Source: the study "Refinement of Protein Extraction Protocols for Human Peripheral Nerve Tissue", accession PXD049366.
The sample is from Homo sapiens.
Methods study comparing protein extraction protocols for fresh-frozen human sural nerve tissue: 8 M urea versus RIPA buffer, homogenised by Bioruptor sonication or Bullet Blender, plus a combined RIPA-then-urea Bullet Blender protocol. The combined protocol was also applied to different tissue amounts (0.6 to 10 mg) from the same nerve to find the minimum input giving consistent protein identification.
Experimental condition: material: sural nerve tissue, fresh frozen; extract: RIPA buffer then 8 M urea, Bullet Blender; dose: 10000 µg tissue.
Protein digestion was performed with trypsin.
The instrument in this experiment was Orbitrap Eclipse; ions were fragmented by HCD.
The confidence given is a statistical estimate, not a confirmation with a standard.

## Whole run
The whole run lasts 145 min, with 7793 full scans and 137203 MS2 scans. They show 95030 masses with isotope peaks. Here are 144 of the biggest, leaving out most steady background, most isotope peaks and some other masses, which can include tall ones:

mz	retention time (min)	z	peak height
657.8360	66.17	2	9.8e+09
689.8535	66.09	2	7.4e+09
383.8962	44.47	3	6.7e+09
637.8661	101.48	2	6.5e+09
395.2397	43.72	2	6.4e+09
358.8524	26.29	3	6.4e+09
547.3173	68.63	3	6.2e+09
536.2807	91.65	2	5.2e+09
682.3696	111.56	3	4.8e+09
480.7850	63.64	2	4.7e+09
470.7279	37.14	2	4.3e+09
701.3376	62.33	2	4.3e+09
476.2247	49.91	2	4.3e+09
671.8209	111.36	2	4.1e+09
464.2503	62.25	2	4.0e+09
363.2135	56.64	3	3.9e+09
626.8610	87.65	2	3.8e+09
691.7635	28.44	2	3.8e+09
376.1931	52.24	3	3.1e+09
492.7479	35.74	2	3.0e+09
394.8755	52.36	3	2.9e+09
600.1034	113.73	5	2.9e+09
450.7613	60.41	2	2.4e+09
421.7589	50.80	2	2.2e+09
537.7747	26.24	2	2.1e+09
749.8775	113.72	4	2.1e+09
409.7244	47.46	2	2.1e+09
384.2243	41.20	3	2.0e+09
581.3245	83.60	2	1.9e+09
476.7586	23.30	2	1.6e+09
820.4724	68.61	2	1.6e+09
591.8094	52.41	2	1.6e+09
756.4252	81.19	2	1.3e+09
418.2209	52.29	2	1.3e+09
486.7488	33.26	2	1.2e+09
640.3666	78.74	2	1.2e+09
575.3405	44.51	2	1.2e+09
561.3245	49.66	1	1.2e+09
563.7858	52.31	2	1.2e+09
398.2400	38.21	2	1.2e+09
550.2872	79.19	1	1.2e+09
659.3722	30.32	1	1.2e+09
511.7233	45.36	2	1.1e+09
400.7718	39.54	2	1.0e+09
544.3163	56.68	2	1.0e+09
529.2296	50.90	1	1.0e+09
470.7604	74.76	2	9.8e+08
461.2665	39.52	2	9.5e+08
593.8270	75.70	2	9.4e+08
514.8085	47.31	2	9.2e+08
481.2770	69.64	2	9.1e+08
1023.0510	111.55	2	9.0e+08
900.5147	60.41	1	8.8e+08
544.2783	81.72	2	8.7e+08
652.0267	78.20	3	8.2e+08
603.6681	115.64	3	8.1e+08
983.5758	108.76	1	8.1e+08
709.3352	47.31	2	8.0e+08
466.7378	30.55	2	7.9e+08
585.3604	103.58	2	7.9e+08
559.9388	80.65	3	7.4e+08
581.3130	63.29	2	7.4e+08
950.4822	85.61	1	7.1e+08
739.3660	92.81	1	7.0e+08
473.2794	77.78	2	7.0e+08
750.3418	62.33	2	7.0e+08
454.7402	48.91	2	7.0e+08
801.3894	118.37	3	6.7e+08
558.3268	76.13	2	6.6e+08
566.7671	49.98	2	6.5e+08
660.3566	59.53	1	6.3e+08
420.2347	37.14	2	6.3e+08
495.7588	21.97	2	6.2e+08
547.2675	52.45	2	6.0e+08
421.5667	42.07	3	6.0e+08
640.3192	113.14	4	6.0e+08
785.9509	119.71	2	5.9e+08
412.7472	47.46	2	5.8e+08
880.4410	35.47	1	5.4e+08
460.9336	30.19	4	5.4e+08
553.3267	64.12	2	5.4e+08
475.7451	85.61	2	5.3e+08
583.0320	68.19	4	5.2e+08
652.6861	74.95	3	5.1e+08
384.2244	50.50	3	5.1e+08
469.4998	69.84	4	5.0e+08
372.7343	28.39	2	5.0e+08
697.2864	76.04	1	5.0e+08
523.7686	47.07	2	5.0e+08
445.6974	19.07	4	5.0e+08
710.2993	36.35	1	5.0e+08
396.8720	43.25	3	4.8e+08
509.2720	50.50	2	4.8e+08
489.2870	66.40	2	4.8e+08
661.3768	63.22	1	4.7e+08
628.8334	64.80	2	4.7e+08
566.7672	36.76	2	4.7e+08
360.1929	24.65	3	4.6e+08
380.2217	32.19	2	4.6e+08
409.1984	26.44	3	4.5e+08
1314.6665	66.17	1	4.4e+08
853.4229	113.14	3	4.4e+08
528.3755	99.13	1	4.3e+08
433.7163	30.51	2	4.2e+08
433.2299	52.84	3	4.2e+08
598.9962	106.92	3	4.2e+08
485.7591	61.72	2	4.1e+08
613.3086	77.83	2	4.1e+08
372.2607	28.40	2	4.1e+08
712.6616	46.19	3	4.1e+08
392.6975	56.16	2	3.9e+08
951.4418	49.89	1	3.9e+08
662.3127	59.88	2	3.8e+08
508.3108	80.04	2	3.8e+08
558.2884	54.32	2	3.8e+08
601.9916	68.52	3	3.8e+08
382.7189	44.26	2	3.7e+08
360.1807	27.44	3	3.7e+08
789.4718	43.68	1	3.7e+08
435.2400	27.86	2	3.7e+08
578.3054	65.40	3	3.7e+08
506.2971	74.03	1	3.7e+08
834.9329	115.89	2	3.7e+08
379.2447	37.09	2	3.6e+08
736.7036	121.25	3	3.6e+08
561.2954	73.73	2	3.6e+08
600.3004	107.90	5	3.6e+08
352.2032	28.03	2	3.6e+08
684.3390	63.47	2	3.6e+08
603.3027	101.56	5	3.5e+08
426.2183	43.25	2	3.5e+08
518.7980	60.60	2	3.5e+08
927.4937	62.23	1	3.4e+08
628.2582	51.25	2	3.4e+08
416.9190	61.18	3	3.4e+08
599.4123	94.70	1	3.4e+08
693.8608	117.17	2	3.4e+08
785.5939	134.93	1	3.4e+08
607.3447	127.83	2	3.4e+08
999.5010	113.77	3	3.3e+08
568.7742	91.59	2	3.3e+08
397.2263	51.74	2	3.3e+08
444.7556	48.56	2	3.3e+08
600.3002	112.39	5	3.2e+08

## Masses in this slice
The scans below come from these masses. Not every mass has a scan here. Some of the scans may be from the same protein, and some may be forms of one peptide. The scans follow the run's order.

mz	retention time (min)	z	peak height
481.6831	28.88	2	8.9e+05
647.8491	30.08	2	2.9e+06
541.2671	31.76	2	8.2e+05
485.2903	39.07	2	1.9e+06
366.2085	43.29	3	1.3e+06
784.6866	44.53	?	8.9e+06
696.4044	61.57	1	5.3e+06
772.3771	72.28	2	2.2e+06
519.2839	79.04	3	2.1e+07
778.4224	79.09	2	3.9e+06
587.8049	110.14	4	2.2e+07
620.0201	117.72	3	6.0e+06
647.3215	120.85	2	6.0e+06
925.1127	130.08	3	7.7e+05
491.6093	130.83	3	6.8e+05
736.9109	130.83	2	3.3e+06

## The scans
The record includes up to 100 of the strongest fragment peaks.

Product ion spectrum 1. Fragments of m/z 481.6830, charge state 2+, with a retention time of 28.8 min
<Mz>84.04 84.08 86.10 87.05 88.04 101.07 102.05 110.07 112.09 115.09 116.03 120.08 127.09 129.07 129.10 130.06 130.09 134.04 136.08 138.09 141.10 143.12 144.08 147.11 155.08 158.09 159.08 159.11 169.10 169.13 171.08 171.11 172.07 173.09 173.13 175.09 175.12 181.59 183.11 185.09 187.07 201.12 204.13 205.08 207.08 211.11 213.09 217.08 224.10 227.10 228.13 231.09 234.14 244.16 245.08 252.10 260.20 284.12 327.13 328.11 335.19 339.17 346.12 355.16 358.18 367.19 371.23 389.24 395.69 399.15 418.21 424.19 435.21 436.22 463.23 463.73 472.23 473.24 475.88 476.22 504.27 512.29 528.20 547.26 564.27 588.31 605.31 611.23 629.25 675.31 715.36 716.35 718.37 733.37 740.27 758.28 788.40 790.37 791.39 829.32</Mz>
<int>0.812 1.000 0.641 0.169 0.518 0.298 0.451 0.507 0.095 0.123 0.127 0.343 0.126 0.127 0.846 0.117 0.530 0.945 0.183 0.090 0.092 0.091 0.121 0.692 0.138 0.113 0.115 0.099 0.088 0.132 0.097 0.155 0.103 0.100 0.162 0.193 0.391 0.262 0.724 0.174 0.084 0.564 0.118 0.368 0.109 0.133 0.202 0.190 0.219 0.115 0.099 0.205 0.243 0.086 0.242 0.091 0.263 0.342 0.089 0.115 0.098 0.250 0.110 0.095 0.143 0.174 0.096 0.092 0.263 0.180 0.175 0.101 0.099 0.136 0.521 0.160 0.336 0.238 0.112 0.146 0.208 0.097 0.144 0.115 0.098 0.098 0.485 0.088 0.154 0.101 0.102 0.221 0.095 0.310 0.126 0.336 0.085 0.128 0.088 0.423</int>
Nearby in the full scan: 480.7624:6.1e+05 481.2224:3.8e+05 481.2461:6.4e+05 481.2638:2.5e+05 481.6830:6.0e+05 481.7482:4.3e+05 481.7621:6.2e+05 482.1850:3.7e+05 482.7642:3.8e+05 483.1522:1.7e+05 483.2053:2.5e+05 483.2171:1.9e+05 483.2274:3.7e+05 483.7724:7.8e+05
Ions assigned: 134.04 [y1 +D], 205.08 [y2 +A], 213.09 [b2 +DP], 284.12 [b3 +A], 399.15 [b4 +D], 528.20 [b5 +E], 629.25 [b6 +T], 758.28 [b7 +E], 829.32 [b8 +A], 116.03 [y1-H2O], 187.07 [y2-H2O], 611.23 [b6-H2O], 740.27 [b7-H2O], 88.04 [a1], 185.09 [a2], 84.04 [E-H2O immonium], 102.05 [E immonium]
Call: DPADETEAD, probability 0.99
Source protein: Stathmin (STMN1, P16949)

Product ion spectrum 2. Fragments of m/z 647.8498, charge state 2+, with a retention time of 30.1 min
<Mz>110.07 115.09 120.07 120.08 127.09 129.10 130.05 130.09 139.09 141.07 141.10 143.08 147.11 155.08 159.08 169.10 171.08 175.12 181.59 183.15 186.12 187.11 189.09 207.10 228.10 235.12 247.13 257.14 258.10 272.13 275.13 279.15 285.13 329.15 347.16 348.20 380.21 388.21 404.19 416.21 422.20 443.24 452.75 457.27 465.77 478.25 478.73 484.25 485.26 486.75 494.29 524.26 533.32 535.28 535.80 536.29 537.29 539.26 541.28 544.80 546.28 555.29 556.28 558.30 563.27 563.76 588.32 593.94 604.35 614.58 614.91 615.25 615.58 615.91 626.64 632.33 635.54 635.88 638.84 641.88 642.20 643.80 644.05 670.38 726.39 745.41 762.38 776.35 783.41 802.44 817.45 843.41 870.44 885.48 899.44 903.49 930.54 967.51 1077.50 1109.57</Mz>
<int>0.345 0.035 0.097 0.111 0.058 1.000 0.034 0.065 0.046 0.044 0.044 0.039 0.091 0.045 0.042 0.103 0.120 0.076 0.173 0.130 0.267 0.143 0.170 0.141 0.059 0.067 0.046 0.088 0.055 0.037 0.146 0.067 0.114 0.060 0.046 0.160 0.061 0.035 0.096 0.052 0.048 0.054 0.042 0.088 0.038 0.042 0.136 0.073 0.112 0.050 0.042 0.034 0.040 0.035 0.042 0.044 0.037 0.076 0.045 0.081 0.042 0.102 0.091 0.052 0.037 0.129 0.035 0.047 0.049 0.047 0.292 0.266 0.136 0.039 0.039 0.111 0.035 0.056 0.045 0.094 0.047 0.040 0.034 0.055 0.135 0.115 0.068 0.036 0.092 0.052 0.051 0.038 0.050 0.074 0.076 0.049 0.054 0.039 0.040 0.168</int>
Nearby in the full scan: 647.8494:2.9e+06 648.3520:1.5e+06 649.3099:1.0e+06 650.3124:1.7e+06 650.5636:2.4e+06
Ions assigned: 120.07 [y1 +T], 207.10 [y2 +S], 478.25 [y5 +LGT], 762.38 [y7 +HF], 899.44 [y8 +H], 1109.57 [y10 +PI], 555.29 [y10++], 186.12 [b2 +GK], 533.32 [b5 +PIH], 670.38 [b6 +H], 817.45 [b7 +F], 930.54 [b8 +L], 465.77 [b8++], 494.29 [b9++ +G], 544.80 [b10++ +T], 588.32 [b11++ +S], 189.09 [y2-H2O], 347.16 [y4-H2O], 546.28 [y10-H2O++], 169.10 [b2-NH3], 535.80 [b10-H2O++], 536.29 [b10-NH3++], 638.84 [prec-H2O++], 348.20 [internal PIH], 388.21 [internal IHH], 422.20 [internal HHF], 485.26 [internal PIHH], 535.28 [internal IHHF], 632.33 [internal PIHHF], 745.41 [internal PIHHFL], 110.07 [H immonium], 120.08 [F immonium]
Call: GKPIHHFLGTST, probability 0.99
Source protein: All-trans-retinol dehydrogenase [NAD(+)] ADH1B (ADH1B, P00325)

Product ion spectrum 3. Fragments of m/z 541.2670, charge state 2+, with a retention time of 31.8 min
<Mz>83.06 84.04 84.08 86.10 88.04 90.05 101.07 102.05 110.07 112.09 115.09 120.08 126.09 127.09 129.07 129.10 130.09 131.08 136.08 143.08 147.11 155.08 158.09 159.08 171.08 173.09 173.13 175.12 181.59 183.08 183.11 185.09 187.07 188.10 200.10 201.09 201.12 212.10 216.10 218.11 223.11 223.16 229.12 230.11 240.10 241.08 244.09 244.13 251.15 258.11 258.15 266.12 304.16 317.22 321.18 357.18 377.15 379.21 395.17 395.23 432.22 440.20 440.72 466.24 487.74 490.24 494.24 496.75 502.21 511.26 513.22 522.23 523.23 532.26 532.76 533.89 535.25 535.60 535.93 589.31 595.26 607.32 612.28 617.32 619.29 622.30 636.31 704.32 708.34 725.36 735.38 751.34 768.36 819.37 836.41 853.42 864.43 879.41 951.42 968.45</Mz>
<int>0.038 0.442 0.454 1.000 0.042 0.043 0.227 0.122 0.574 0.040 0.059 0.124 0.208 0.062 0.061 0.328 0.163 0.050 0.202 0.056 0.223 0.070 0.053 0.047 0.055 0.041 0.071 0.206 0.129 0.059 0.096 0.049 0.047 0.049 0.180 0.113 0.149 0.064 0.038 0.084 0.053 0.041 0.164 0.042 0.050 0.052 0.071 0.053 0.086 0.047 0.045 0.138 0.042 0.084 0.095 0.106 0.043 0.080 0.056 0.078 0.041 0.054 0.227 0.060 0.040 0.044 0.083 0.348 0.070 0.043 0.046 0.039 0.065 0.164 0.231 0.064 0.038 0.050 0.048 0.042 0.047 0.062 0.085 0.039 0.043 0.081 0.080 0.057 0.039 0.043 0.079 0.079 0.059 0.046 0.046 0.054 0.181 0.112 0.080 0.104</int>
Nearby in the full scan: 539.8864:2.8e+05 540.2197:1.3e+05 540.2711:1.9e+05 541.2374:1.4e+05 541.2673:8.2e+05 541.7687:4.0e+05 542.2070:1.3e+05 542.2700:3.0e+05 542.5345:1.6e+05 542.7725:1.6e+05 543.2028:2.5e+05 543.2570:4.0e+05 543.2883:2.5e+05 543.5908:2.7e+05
Ions assigned: 90.05 [y1 +A], 218.11 [y2 +Q], 612.28 [y5 +HQE], 725.36 [y6 +L], 853.42 [y7 +Q], 968.45 [y8 +D], 229.12 [b2 +ID], 357.18 [b3 +Q], 607.32 [b5 +LH], 304.16 [b5++], 735.38 [b6 +Q], 864.43 [b7 +E], 496.75 [b8++ +Q], 200.10 [y2-H2O], 201.09 [y2-NH3], 595.26 [y5-NH3], 708.34 [y6-NH3], 951.42 [y8-NH3], 589.31 [b5-H2O], 487.74 [b8-H2O++], 201.12 [a2], 532.26 [prec-H2O++], 532.76 [prec-NH3++], 379.21 [internal QLH], 494.24 [internal DQLH], 523.23 [internal HQEQ], 84.04 [E-H2O immonium], 86.10 [L/I immonium], 88.04 [D immonium], 101.07 [Q immonium], 102.05 [E immonium], 110.07 [H immonium]
Call: IDQLHQEQA, probability 0.99
Source protein: Sorting nexin-2 (SNX2, O60749)

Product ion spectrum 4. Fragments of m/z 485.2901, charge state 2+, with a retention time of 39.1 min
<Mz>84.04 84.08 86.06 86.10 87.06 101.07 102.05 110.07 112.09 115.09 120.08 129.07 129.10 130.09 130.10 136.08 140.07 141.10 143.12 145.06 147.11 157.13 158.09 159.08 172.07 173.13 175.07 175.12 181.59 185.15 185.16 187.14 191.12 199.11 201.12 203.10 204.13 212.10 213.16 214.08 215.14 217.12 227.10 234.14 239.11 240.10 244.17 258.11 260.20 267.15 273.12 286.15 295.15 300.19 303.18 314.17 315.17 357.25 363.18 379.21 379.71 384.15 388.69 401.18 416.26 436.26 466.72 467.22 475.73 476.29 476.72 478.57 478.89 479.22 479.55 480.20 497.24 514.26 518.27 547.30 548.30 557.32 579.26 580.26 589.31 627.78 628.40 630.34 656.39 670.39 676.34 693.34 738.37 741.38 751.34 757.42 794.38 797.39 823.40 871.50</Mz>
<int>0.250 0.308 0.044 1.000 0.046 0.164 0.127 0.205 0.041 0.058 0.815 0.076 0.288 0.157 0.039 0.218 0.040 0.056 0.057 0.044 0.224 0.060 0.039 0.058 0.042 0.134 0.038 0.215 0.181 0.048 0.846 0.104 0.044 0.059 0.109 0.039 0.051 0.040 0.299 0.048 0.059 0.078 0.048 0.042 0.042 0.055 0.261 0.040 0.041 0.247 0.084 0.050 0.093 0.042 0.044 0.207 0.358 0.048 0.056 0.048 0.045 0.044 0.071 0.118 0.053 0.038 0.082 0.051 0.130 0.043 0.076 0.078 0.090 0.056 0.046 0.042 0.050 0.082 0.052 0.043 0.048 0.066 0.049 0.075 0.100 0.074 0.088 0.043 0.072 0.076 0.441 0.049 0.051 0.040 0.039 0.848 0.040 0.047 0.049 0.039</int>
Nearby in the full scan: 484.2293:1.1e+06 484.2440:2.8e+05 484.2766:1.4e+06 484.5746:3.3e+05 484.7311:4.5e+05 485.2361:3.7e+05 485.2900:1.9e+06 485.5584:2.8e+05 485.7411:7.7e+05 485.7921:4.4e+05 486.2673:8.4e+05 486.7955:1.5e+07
Ions assigned: 147.11 [y1 +K], 244.17 [y2 +P], 357.25 [y3 +L], 670.39 [y6 +GQQ], 757.42 [y7 +S], 379.21 [y7++], 213.16 [b2 +VI], 300.19 [b3 +S], 129.10 [y1-H2O], 130.09 [y1-NH3], 185.16 [a2], 273.12 [internal SGQ], 401.18 [internal SGQQ], 84.04 [Q-NH3 immonium], 84.08 [K-NH3 immonium], 86.10 [L/I immonium], 101.07 [Q immonium]
Call: VISGQQLPK, probability 0.40; or something else, probability 0.60
Source protein: 1-phosphatidylinositol 4,5-bisphosphate phosphodiesterase delta-1 (PLCD1, P51178) (or a close relative), if the peptide is right

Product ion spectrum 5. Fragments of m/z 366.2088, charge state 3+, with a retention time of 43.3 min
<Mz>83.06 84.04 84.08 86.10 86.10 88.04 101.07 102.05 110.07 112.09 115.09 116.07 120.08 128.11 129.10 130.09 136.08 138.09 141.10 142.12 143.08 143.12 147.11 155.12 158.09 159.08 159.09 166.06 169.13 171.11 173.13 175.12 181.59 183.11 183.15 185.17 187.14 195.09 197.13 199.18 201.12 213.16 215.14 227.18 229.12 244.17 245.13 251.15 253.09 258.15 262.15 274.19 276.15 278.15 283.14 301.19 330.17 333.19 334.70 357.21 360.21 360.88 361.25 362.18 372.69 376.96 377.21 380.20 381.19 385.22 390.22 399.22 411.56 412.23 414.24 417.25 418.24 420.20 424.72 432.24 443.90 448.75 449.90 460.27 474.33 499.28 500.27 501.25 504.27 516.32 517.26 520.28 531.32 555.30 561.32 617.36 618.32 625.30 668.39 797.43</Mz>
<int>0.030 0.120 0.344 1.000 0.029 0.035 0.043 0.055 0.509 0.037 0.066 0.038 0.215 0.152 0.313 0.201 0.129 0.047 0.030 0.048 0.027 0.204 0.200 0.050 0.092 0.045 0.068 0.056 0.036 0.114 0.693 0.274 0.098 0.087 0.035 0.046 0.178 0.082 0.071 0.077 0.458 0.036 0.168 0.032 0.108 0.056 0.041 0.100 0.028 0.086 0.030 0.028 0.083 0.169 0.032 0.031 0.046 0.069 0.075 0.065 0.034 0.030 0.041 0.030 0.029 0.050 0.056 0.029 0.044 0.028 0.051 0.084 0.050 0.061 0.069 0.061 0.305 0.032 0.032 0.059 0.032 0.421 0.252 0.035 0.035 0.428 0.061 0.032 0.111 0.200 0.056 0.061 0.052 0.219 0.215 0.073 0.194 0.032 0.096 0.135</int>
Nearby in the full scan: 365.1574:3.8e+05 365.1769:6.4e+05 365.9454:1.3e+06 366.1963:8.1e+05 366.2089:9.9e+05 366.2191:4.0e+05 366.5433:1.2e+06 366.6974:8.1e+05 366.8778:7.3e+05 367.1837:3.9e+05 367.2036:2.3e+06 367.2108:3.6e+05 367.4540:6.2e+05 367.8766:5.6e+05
Ions assigned: 175.12 [y1 +R], 418.24 [y4 +GVS], 555.30 [y5 +H], 278.15 [y5++], 668.39 [y6 +I], 334.70 [y6++], 797.43 [y7 +E], 399.22 [y7++], 448.75 [y8++ +V], 499.28 [y9++ +T], 333.19 [y9+++], 201.12 [b2 +VT], 158.09 [y1-NH3], 245.13 [y2-NH3], 390.22 [y7-H2O++], 183.11 [b2-H2O], 173.13 [a2], 360.21 [prec-H2O+++], 195.09 [internal HG], 229.12 [internal VE], 251.15 [internal IH], 330.17 [internal TVE], 362.18 [internal EIH-H2O], 380.20 [internal EIH], 84.04 [E-H2O immonium], 86.10 [L/I immonium], 102.05 [E immonium], 110.07 [H immonium], 112.09 [R-NH3 immonium]
Call: VTVEIHGVSR, probability 0.99
Source protein: 1-phosphatidylinositol 4,5-bisphosphate phosphodiesterase delta-1 (PLCD1, P51178)

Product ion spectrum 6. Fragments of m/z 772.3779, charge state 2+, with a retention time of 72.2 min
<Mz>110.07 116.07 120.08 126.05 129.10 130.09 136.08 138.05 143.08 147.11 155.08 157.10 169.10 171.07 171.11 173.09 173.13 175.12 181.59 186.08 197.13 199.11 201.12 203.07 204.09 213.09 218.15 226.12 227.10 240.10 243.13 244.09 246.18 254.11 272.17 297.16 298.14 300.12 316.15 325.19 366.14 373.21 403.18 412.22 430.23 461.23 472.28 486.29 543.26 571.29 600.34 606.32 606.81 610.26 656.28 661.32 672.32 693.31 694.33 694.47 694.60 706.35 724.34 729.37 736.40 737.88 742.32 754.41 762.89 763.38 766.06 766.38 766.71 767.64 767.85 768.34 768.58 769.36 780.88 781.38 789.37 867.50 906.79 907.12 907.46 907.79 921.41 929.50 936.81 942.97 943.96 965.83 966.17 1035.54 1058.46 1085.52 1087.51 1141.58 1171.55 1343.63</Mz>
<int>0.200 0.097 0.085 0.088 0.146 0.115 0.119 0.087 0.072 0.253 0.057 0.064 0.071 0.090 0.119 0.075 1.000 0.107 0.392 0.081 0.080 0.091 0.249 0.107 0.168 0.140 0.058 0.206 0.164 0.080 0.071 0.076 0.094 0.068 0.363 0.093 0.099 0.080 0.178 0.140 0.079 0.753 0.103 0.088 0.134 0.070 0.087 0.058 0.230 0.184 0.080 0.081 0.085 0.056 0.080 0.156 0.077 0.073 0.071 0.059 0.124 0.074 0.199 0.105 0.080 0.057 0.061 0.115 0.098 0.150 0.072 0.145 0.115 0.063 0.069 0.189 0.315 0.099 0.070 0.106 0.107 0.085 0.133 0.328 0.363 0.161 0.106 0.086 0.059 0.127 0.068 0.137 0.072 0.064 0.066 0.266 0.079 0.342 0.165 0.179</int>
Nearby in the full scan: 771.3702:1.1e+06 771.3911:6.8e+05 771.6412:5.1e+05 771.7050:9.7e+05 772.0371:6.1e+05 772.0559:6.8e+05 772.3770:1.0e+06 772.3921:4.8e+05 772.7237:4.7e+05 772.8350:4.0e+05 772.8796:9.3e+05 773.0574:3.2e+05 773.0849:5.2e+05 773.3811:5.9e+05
Ions assigned: 147.11 [y1 +K], 373.21 [y3 +PE], 486.29 [y4 +I], 600.34 [y5 +N], 729.37 [y6 +E], 929.50 [y8 +SL], 1141.58 [y10 +PD], 571.29 [y10++], 1343.63 [y12 +DS], 672.32 [y12++], 201.12 [b2 +SI], 316.15 [b3 +D], 403.18 [b4 +S], 1058.46 [b10], 1171.55 [b11 +I], 129.10 [y1-H2O], 130.09 [y1-NH3], 298.14 [b3-H2O], 173.13 [a2], 763.38 [prec-H2O++], 300.12 [internal DSP], 325.19 [internal NIP], 656.28 [internal PDSLEN]
Call: SIDSPDSLENIPEK, probability 0.99
Source protein: Transforming protein RhoA (RHOA, P61586) (or a close relative)

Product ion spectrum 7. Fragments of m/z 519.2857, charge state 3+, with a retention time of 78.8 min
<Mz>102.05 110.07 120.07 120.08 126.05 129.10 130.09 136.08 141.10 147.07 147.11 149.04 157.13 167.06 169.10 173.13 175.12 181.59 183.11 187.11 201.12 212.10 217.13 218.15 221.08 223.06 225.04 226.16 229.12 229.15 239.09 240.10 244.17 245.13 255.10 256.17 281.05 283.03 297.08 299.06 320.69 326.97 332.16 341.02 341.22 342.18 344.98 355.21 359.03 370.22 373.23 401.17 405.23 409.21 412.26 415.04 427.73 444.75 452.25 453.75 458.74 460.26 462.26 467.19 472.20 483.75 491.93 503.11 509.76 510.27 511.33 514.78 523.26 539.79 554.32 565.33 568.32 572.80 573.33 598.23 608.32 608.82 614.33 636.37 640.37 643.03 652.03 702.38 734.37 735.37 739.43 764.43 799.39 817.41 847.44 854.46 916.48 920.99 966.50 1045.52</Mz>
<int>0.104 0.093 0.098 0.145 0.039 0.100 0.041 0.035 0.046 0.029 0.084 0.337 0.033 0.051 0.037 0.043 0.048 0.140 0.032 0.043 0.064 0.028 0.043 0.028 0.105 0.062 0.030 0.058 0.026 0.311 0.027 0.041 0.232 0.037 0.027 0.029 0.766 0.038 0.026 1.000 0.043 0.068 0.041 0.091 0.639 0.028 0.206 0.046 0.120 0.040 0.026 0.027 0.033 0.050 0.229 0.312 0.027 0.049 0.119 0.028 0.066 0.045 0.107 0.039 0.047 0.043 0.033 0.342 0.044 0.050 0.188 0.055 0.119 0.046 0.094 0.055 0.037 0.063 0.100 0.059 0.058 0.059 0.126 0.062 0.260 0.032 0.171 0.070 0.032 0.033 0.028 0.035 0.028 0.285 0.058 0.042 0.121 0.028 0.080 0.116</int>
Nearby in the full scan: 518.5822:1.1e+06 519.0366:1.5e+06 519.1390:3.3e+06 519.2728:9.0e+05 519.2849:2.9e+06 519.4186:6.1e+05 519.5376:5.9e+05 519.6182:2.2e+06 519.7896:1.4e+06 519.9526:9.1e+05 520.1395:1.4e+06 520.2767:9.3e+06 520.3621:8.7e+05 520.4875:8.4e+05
Ions assigned: 147.11 [y1 +K], 244.17 [y2 +P], 341.22 [y3 +P], 412.26 [y4 +A], 511.33 [y5 +V], 256.17 [y5++], 640.37 [y6 +E], 320.69 [y6++], 739.43 [y7 +V], 370.22 [y7++], 854.46 [y8 +D], 427.73 [y8++], 226.16 [b2 +KP], 373.23 [b3 +F], 460.26 [b4 +S], 702.38 [b6 +IE], 817.41 [b7 +D], 409.21 [b7++], 916.48 [b8 +V], 458.74 [b8++], 1045.52 [b9 +E], 523.26 [b9++], 572.80 [b10++ +V], 608.32 [b11++ +A], 129.10 [y1-H2O], 130.09 [y1-NH3], 355.21 [b3-H2O], 332.16 [internal PFS], 102.05 [E immonium], 120.08 [F immonium], 608.82 [b11++ isotope]
Call: KPFSIEDVEVAPPK, probability 0.99
Source protein: All-trans-retinol dehydrogenase [NAD(+)] ADH1B (ADH1B, P00325)

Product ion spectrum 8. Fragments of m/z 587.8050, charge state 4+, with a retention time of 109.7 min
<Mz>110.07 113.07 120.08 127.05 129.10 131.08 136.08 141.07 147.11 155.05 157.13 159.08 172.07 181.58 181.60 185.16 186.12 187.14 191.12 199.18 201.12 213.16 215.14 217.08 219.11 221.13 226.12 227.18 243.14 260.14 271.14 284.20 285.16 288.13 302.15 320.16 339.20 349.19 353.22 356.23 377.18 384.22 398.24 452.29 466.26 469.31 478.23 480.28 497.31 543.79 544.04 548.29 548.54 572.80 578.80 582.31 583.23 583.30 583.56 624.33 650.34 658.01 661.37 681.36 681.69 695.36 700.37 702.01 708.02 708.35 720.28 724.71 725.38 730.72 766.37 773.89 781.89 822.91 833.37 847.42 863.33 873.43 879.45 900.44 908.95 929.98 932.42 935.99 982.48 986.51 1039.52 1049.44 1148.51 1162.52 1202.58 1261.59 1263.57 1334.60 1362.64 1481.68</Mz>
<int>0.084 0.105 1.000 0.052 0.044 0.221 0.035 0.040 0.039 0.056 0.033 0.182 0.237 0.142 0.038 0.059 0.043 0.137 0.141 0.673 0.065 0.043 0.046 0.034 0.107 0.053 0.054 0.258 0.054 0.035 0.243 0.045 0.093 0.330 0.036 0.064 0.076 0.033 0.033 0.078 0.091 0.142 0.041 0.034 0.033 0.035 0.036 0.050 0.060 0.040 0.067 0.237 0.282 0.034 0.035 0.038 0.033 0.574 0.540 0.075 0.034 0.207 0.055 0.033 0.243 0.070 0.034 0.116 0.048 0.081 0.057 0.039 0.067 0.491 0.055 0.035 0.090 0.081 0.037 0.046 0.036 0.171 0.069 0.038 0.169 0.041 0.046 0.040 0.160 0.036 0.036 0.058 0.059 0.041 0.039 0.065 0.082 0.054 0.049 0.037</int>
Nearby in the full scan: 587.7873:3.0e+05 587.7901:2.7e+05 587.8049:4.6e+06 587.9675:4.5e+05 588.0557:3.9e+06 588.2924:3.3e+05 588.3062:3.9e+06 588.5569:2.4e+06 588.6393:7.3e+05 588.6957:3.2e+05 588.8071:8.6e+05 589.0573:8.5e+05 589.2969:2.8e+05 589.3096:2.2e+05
Ions assigned: no assignments
Call: not identified

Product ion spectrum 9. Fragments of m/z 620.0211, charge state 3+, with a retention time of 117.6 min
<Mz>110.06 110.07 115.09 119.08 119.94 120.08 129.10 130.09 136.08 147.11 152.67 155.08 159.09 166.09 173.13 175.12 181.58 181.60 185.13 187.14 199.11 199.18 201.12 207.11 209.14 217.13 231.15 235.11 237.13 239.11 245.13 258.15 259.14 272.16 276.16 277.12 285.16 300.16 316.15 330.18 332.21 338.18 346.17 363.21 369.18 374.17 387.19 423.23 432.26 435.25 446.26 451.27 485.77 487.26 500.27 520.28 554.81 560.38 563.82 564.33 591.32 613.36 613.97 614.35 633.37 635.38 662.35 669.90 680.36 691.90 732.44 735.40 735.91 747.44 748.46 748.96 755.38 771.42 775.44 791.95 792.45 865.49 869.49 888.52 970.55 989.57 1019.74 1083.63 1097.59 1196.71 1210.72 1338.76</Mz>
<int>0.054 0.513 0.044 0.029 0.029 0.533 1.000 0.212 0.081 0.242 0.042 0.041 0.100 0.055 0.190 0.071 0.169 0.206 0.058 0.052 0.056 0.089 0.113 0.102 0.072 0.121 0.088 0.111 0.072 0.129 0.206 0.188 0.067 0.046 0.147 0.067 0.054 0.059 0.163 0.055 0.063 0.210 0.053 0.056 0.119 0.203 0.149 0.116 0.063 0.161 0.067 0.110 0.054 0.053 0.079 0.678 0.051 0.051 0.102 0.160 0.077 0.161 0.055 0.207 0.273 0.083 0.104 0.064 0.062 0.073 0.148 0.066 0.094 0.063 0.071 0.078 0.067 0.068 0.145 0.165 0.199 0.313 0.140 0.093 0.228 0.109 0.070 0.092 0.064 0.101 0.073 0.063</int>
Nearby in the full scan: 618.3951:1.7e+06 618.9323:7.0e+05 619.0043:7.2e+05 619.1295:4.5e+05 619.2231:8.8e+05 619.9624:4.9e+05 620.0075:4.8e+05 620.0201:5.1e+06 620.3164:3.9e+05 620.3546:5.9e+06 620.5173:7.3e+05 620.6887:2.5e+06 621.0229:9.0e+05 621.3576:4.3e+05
Ions assigned: 147.11 [y1 +K], 276.16 [y2 +E], 423.23 [y3 +F], 520.28 [y4 +P], 633.37 [y5 +L], 732.44 [y6 +V], 869.49 [y7 +H], 435.25 [y7++], 970.55 [y8 +T], 485.77 [y8++], 1083.63 [y9 +I], 1196.71 [y10 +L], 691.90 [y12++ +DA], 865.49 [y15++ +FSL], 363.21 [b3 +KFS], 591.32 [b5 +LD], 662.35 [b6 +A], 775.44 [b7 +L], 888.52 [b8 +I], 989.57 [b9 +T], 563.82 [b10++ +H], 613.36 [b11++ +V], 669.90 [b12++ +L], 791.95 [b14++ +PF], 129.10 [y1-H2O], 130.09 [y1-NH3], 258.15 [y2-H2O], 259.14 [b2-NH3], 346.17 [b3-NH3], 554.81 [b10-H2O++], 747.44 [a7], 614.35 [prec-NH3+++], 173.13 [internal SL-CO], 185.13 [internal AL], 201.12 [internal SL], 207.11 [internal FS-CO], 209.14 [internal HV-CO], 217.13 [internal PF-CO], 235.11 [internal FS], 237.13 [internal HV], 239.11 [internal TH], 245.13 [internal PF], 277.12 [internal FE], 300.16 [internal LDA], 316.15 [internal SLD], 338.18 [internal THV], 374.17 [internal PFE], 387.19 [internal SLDA], 451.27 [internal ITHV], 487.26 [internal LPFE], 110.07 [H immonium], 120.08 [F immonium], 792.45 [b14++ isotope]
Call: KFSLDALITHVLPFEK, probability 0.99
Source protein: All-trans-retinol dehydrogenase [NAD(+)] ADH1B (ADH1B, P00325) (or a close relative)

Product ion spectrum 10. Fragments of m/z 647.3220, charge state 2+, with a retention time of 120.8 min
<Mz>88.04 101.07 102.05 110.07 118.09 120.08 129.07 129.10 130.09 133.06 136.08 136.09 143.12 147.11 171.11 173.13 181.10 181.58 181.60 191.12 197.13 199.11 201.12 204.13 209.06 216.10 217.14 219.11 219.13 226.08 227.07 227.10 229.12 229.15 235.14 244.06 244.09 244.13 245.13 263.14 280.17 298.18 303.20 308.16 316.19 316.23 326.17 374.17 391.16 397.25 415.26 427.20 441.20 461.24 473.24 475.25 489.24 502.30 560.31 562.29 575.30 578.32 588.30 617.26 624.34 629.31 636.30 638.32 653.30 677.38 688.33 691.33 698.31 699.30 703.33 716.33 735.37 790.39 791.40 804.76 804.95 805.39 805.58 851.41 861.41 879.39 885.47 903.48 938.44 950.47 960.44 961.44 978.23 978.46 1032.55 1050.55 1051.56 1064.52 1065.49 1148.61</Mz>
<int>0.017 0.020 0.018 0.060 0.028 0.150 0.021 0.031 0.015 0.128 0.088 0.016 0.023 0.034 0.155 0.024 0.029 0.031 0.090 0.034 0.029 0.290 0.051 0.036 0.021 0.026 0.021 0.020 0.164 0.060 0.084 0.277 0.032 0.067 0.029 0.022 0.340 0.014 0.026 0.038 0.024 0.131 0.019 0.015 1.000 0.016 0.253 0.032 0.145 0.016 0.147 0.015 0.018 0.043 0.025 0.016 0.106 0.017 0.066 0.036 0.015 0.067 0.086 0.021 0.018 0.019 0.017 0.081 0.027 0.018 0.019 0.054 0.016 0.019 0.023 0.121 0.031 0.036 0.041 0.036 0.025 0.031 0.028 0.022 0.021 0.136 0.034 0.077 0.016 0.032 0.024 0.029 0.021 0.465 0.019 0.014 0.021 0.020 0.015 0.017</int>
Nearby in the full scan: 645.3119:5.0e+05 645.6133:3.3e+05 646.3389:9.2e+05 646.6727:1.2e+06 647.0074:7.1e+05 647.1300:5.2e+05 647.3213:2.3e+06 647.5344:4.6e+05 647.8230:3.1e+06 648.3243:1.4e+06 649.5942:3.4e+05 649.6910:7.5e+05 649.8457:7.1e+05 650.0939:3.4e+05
Ions assigned: 118.09 [y1 +V], 219.13 [y2 +T], 316.19 [y3 +P], 415.26 [y4 +V], 578.32 [y5 +Y], 677.38 [y6 +V], 903.48 [y8 +PE], 1050.55 [y9 +F], 244.09 [b2 +DQ], 391.16 [b3 +F], 617.26 [b5 +PE], 716.33 [b6 +V], 879.39 [b7 +Y], 978.46 [b8 +V], 201.12 [y2-H2O], 298.18 [y3-H2O], 397.25 [y4-H2O], 560.31 [y5-H2O], 885.47 [y8-H2O], 1032.55 [y9-H2O], 226.08 [b2-H2O], 227.07 [b2-NH3], 698.31 [b6-H2O], 699.30 [b6-NH3], 960.44 [b8-H2O], 961.44 [b8-NH3], 88.04 [a1], 216.10 [a2], 688.33 [a6], 638.32 [prec-H2O++], 171.11 [internal PT-CO], 181.10 [internal PT-H2O], 197.13 [internal VP], 199.11 [internal PT], 217.14 [internal FP-CO], 227.10 [internal PE], 229.12 [internal EV], 235.14 [internal VY-CO], 245.13 [internal FP], 263.14 [internal VY], 326.17 [internal PEV], 374.17 [internal FPE], 461.24 [internal YVPT], 489.24 [internal PEVY], 588.30 [internal PEVYV], 101.07 [Q immonium], 102.05 [E immonium], 120.08 [F immonium], 136.08 [Y immonium]
Call: DQFPEVYVPTV, probability 0.99
Source protein: Transforming protein RhoA (RHOA, P61586) (or a close relative)

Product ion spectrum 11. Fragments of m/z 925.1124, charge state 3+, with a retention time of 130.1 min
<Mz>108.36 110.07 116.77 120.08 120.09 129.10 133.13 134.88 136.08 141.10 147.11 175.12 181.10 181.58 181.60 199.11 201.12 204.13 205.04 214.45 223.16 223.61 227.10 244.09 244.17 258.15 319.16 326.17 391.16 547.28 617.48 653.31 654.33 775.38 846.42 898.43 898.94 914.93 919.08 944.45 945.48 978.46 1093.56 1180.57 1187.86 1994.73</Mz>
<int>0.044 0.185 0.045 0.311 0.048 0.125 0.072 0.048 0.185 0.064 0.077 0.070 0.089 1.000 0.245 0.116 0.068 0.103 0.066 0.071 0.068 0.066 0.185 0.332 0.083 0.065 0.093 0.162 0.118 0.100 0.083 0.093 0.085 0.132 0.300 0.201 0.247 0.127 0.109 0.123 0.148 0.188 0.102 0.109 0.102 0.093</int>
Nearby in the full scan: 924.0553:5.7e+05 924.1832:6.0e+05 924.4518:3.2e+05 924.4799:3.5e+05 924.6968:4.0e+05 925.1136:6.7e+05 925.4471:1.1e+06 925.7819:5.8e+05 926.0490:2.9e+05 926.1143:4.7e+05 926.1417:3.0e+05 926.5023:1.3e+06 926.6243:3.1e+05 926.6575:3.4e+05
Relative to scan 10, this peptide measures about 1479.69 Da heavier. The peaks in common include that scan's b2, b3 and b8.
Ions assigned: 147.11 [y1 +K], 204.13 [y2 +G], 319.16 [y3 +D], 547.28 [y5 +EV], 775.38 [y7 +DI], 846.42 [y8 +A], 945.48 [y9 +V], 898.43 [y16++], 244.09 [b2 +DQ], 391.16 [b3 +F], 978.46 [b8], 129.10 [y1-H2O], 326.17 [internal PEV], 120.08 [F immonium], 136.08 [Y immonium]
Call: DQFPEVYVPTVFENYVADIEVDGK, probability 0.90
Source protein: Transforming protein RhoA (RHOA, P61586)

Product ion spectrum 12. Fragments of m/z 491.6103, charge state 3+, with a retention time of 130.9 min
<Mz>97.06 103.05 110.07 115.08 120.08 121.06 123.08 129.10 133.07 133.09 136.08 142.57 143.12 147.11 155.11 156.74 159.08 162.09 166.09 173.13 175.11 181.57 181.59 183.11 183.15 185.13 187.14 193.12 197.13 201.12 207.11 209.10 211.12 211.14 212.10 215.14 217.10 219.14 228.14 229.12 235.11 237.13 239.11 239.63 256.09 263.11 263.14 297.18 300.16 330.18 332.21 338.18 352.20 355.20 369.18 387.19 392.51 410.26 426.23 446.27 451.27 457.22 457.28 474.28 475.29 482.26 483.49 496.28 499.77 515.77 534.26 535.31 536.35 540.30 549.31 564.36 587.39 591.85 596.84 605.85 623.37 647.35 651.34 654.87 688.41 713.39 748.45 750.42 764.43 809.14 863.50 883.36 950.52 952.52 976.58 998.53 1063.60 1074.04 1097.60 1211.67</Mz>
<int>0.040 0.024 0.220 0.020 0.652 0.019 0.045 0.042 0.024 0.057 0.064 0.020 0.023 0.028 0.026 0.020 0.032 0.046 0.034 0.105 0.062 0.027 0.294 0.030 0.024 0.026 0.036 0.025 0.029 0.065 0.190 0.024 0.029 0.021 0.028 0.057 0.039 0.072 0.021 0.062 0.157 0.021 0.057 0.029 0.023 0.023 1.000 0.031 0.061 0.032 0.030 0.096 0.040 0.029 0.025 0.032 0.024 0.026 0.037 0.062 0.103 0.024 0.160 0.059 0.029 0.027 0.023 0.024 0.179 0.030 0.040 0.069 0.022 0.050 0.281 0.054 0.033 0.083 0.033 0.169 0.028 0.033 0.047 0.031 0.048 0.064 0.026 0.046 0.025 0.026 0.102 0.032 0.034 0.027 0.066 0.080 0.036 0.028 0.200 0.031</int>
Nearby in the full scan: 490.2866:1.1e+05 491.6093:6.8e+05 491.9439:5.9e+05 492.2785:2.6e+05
Ions assigned: 166.09 [y1 +F], 263.14 [y2 +P], 475.29 [y4 +VL], 713.39 [y6 +TH], 235.11 [b2 +FS], 534.26 [b5 +LDA], 647.35 [b6 +L], 998.53 [b9 +ITH], 499.77 [b9++], 1097.60 [b10 +V], 549.31 [b10++], 605.85 [b11++ +L], 457.28 [y4-H2O], 217.10 [b2-H2O], 330.18 [b3-H2O], 540.30 [b10-H2O++], 596.84 [b11-H2O++], 207.11 [a2], 173.13 [internal SL-CO], 183.11 [internal SL-H2O], 183.15 [internal LP-CO], 185.13 [internal AL], 187.14 [internal IT-CO], 197.13 [internal IT-H2O], 201.12 [internal SL], 211.12 [internal TH-CO], 211.14 [internal LP], 215.14 [internal IT], 229.12 [internal LD], 237.13 [internal HV], 239.11 [internal TH], 300.16 [internal LDA], 338.18 [internal THV], 352.20 [internal ITH], 387.19 [internal SLDA], 451.27 [internal ITHV], 110.07 [H immonium], 120.08 [F immonium]
Call: FSLDALITHVLPF, probability 0.99
Source protein: All-trans-retinol dehydrogenase [NAD(+)] ADH1B (ADH1B, P00325) (or a close relative)

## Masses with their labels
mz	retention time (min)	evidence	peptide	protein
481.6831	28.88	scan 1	DPADETEAD	STMN1
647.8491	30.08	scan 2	GKPIHHFLGTST	ADH1B
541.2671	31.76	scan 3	IDQLHQEQA	SNX2
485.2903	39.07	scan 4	VISGQQLPK (only a guess)	PLCD1 (or a close relative), if the peptide is right
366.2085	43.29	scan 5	VTVEIHGVSR	PLCD1
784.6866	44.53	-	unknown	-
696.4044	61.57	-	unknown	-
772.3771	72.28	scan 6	SIDSPDSLENIPEK	RHOA (or a close relative)
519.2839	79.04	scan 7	KPFSIEDVEVAPPK	ADH1B
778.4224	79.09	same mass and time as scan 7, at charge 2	KPFSIEDVEVAPPK	ADH1B
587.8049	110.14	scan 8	unknown	-
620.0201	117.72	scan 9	KFSLDALITHVLPFEK	ADH1B (or a close relative)
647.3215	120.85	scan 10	DQFPEVYVPTV	RHOA (or a close relative)
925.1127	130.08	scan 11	DQFPEVYVPTVFENYVADIEVDGK	RHOA
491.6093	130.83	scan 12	FSLDALITHVLPF	ADH1B (or a close relative)
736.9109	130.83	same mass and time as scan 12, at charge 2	FSLDALITHVLPF	ADH1B (or a close relative)

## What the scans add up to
- Scans 2, 7, 9 and 12: 4 peptides of All-trans-retinol dehydrogenase [NAD(+)] ADH1B (ADH1B, P00325). These scans cover residues 20-33, 135-146 and 340-355 of its 375 residues. 2 of the peptides could also come from a close relative.
- Scans 6, 10 and 11: 3 peptides of Transforming protein RhoA (RHOA, P61586). These scans cover residues 28-51 and 85-98 of its 193 residues. 2 of the peptides could also come from a close relative.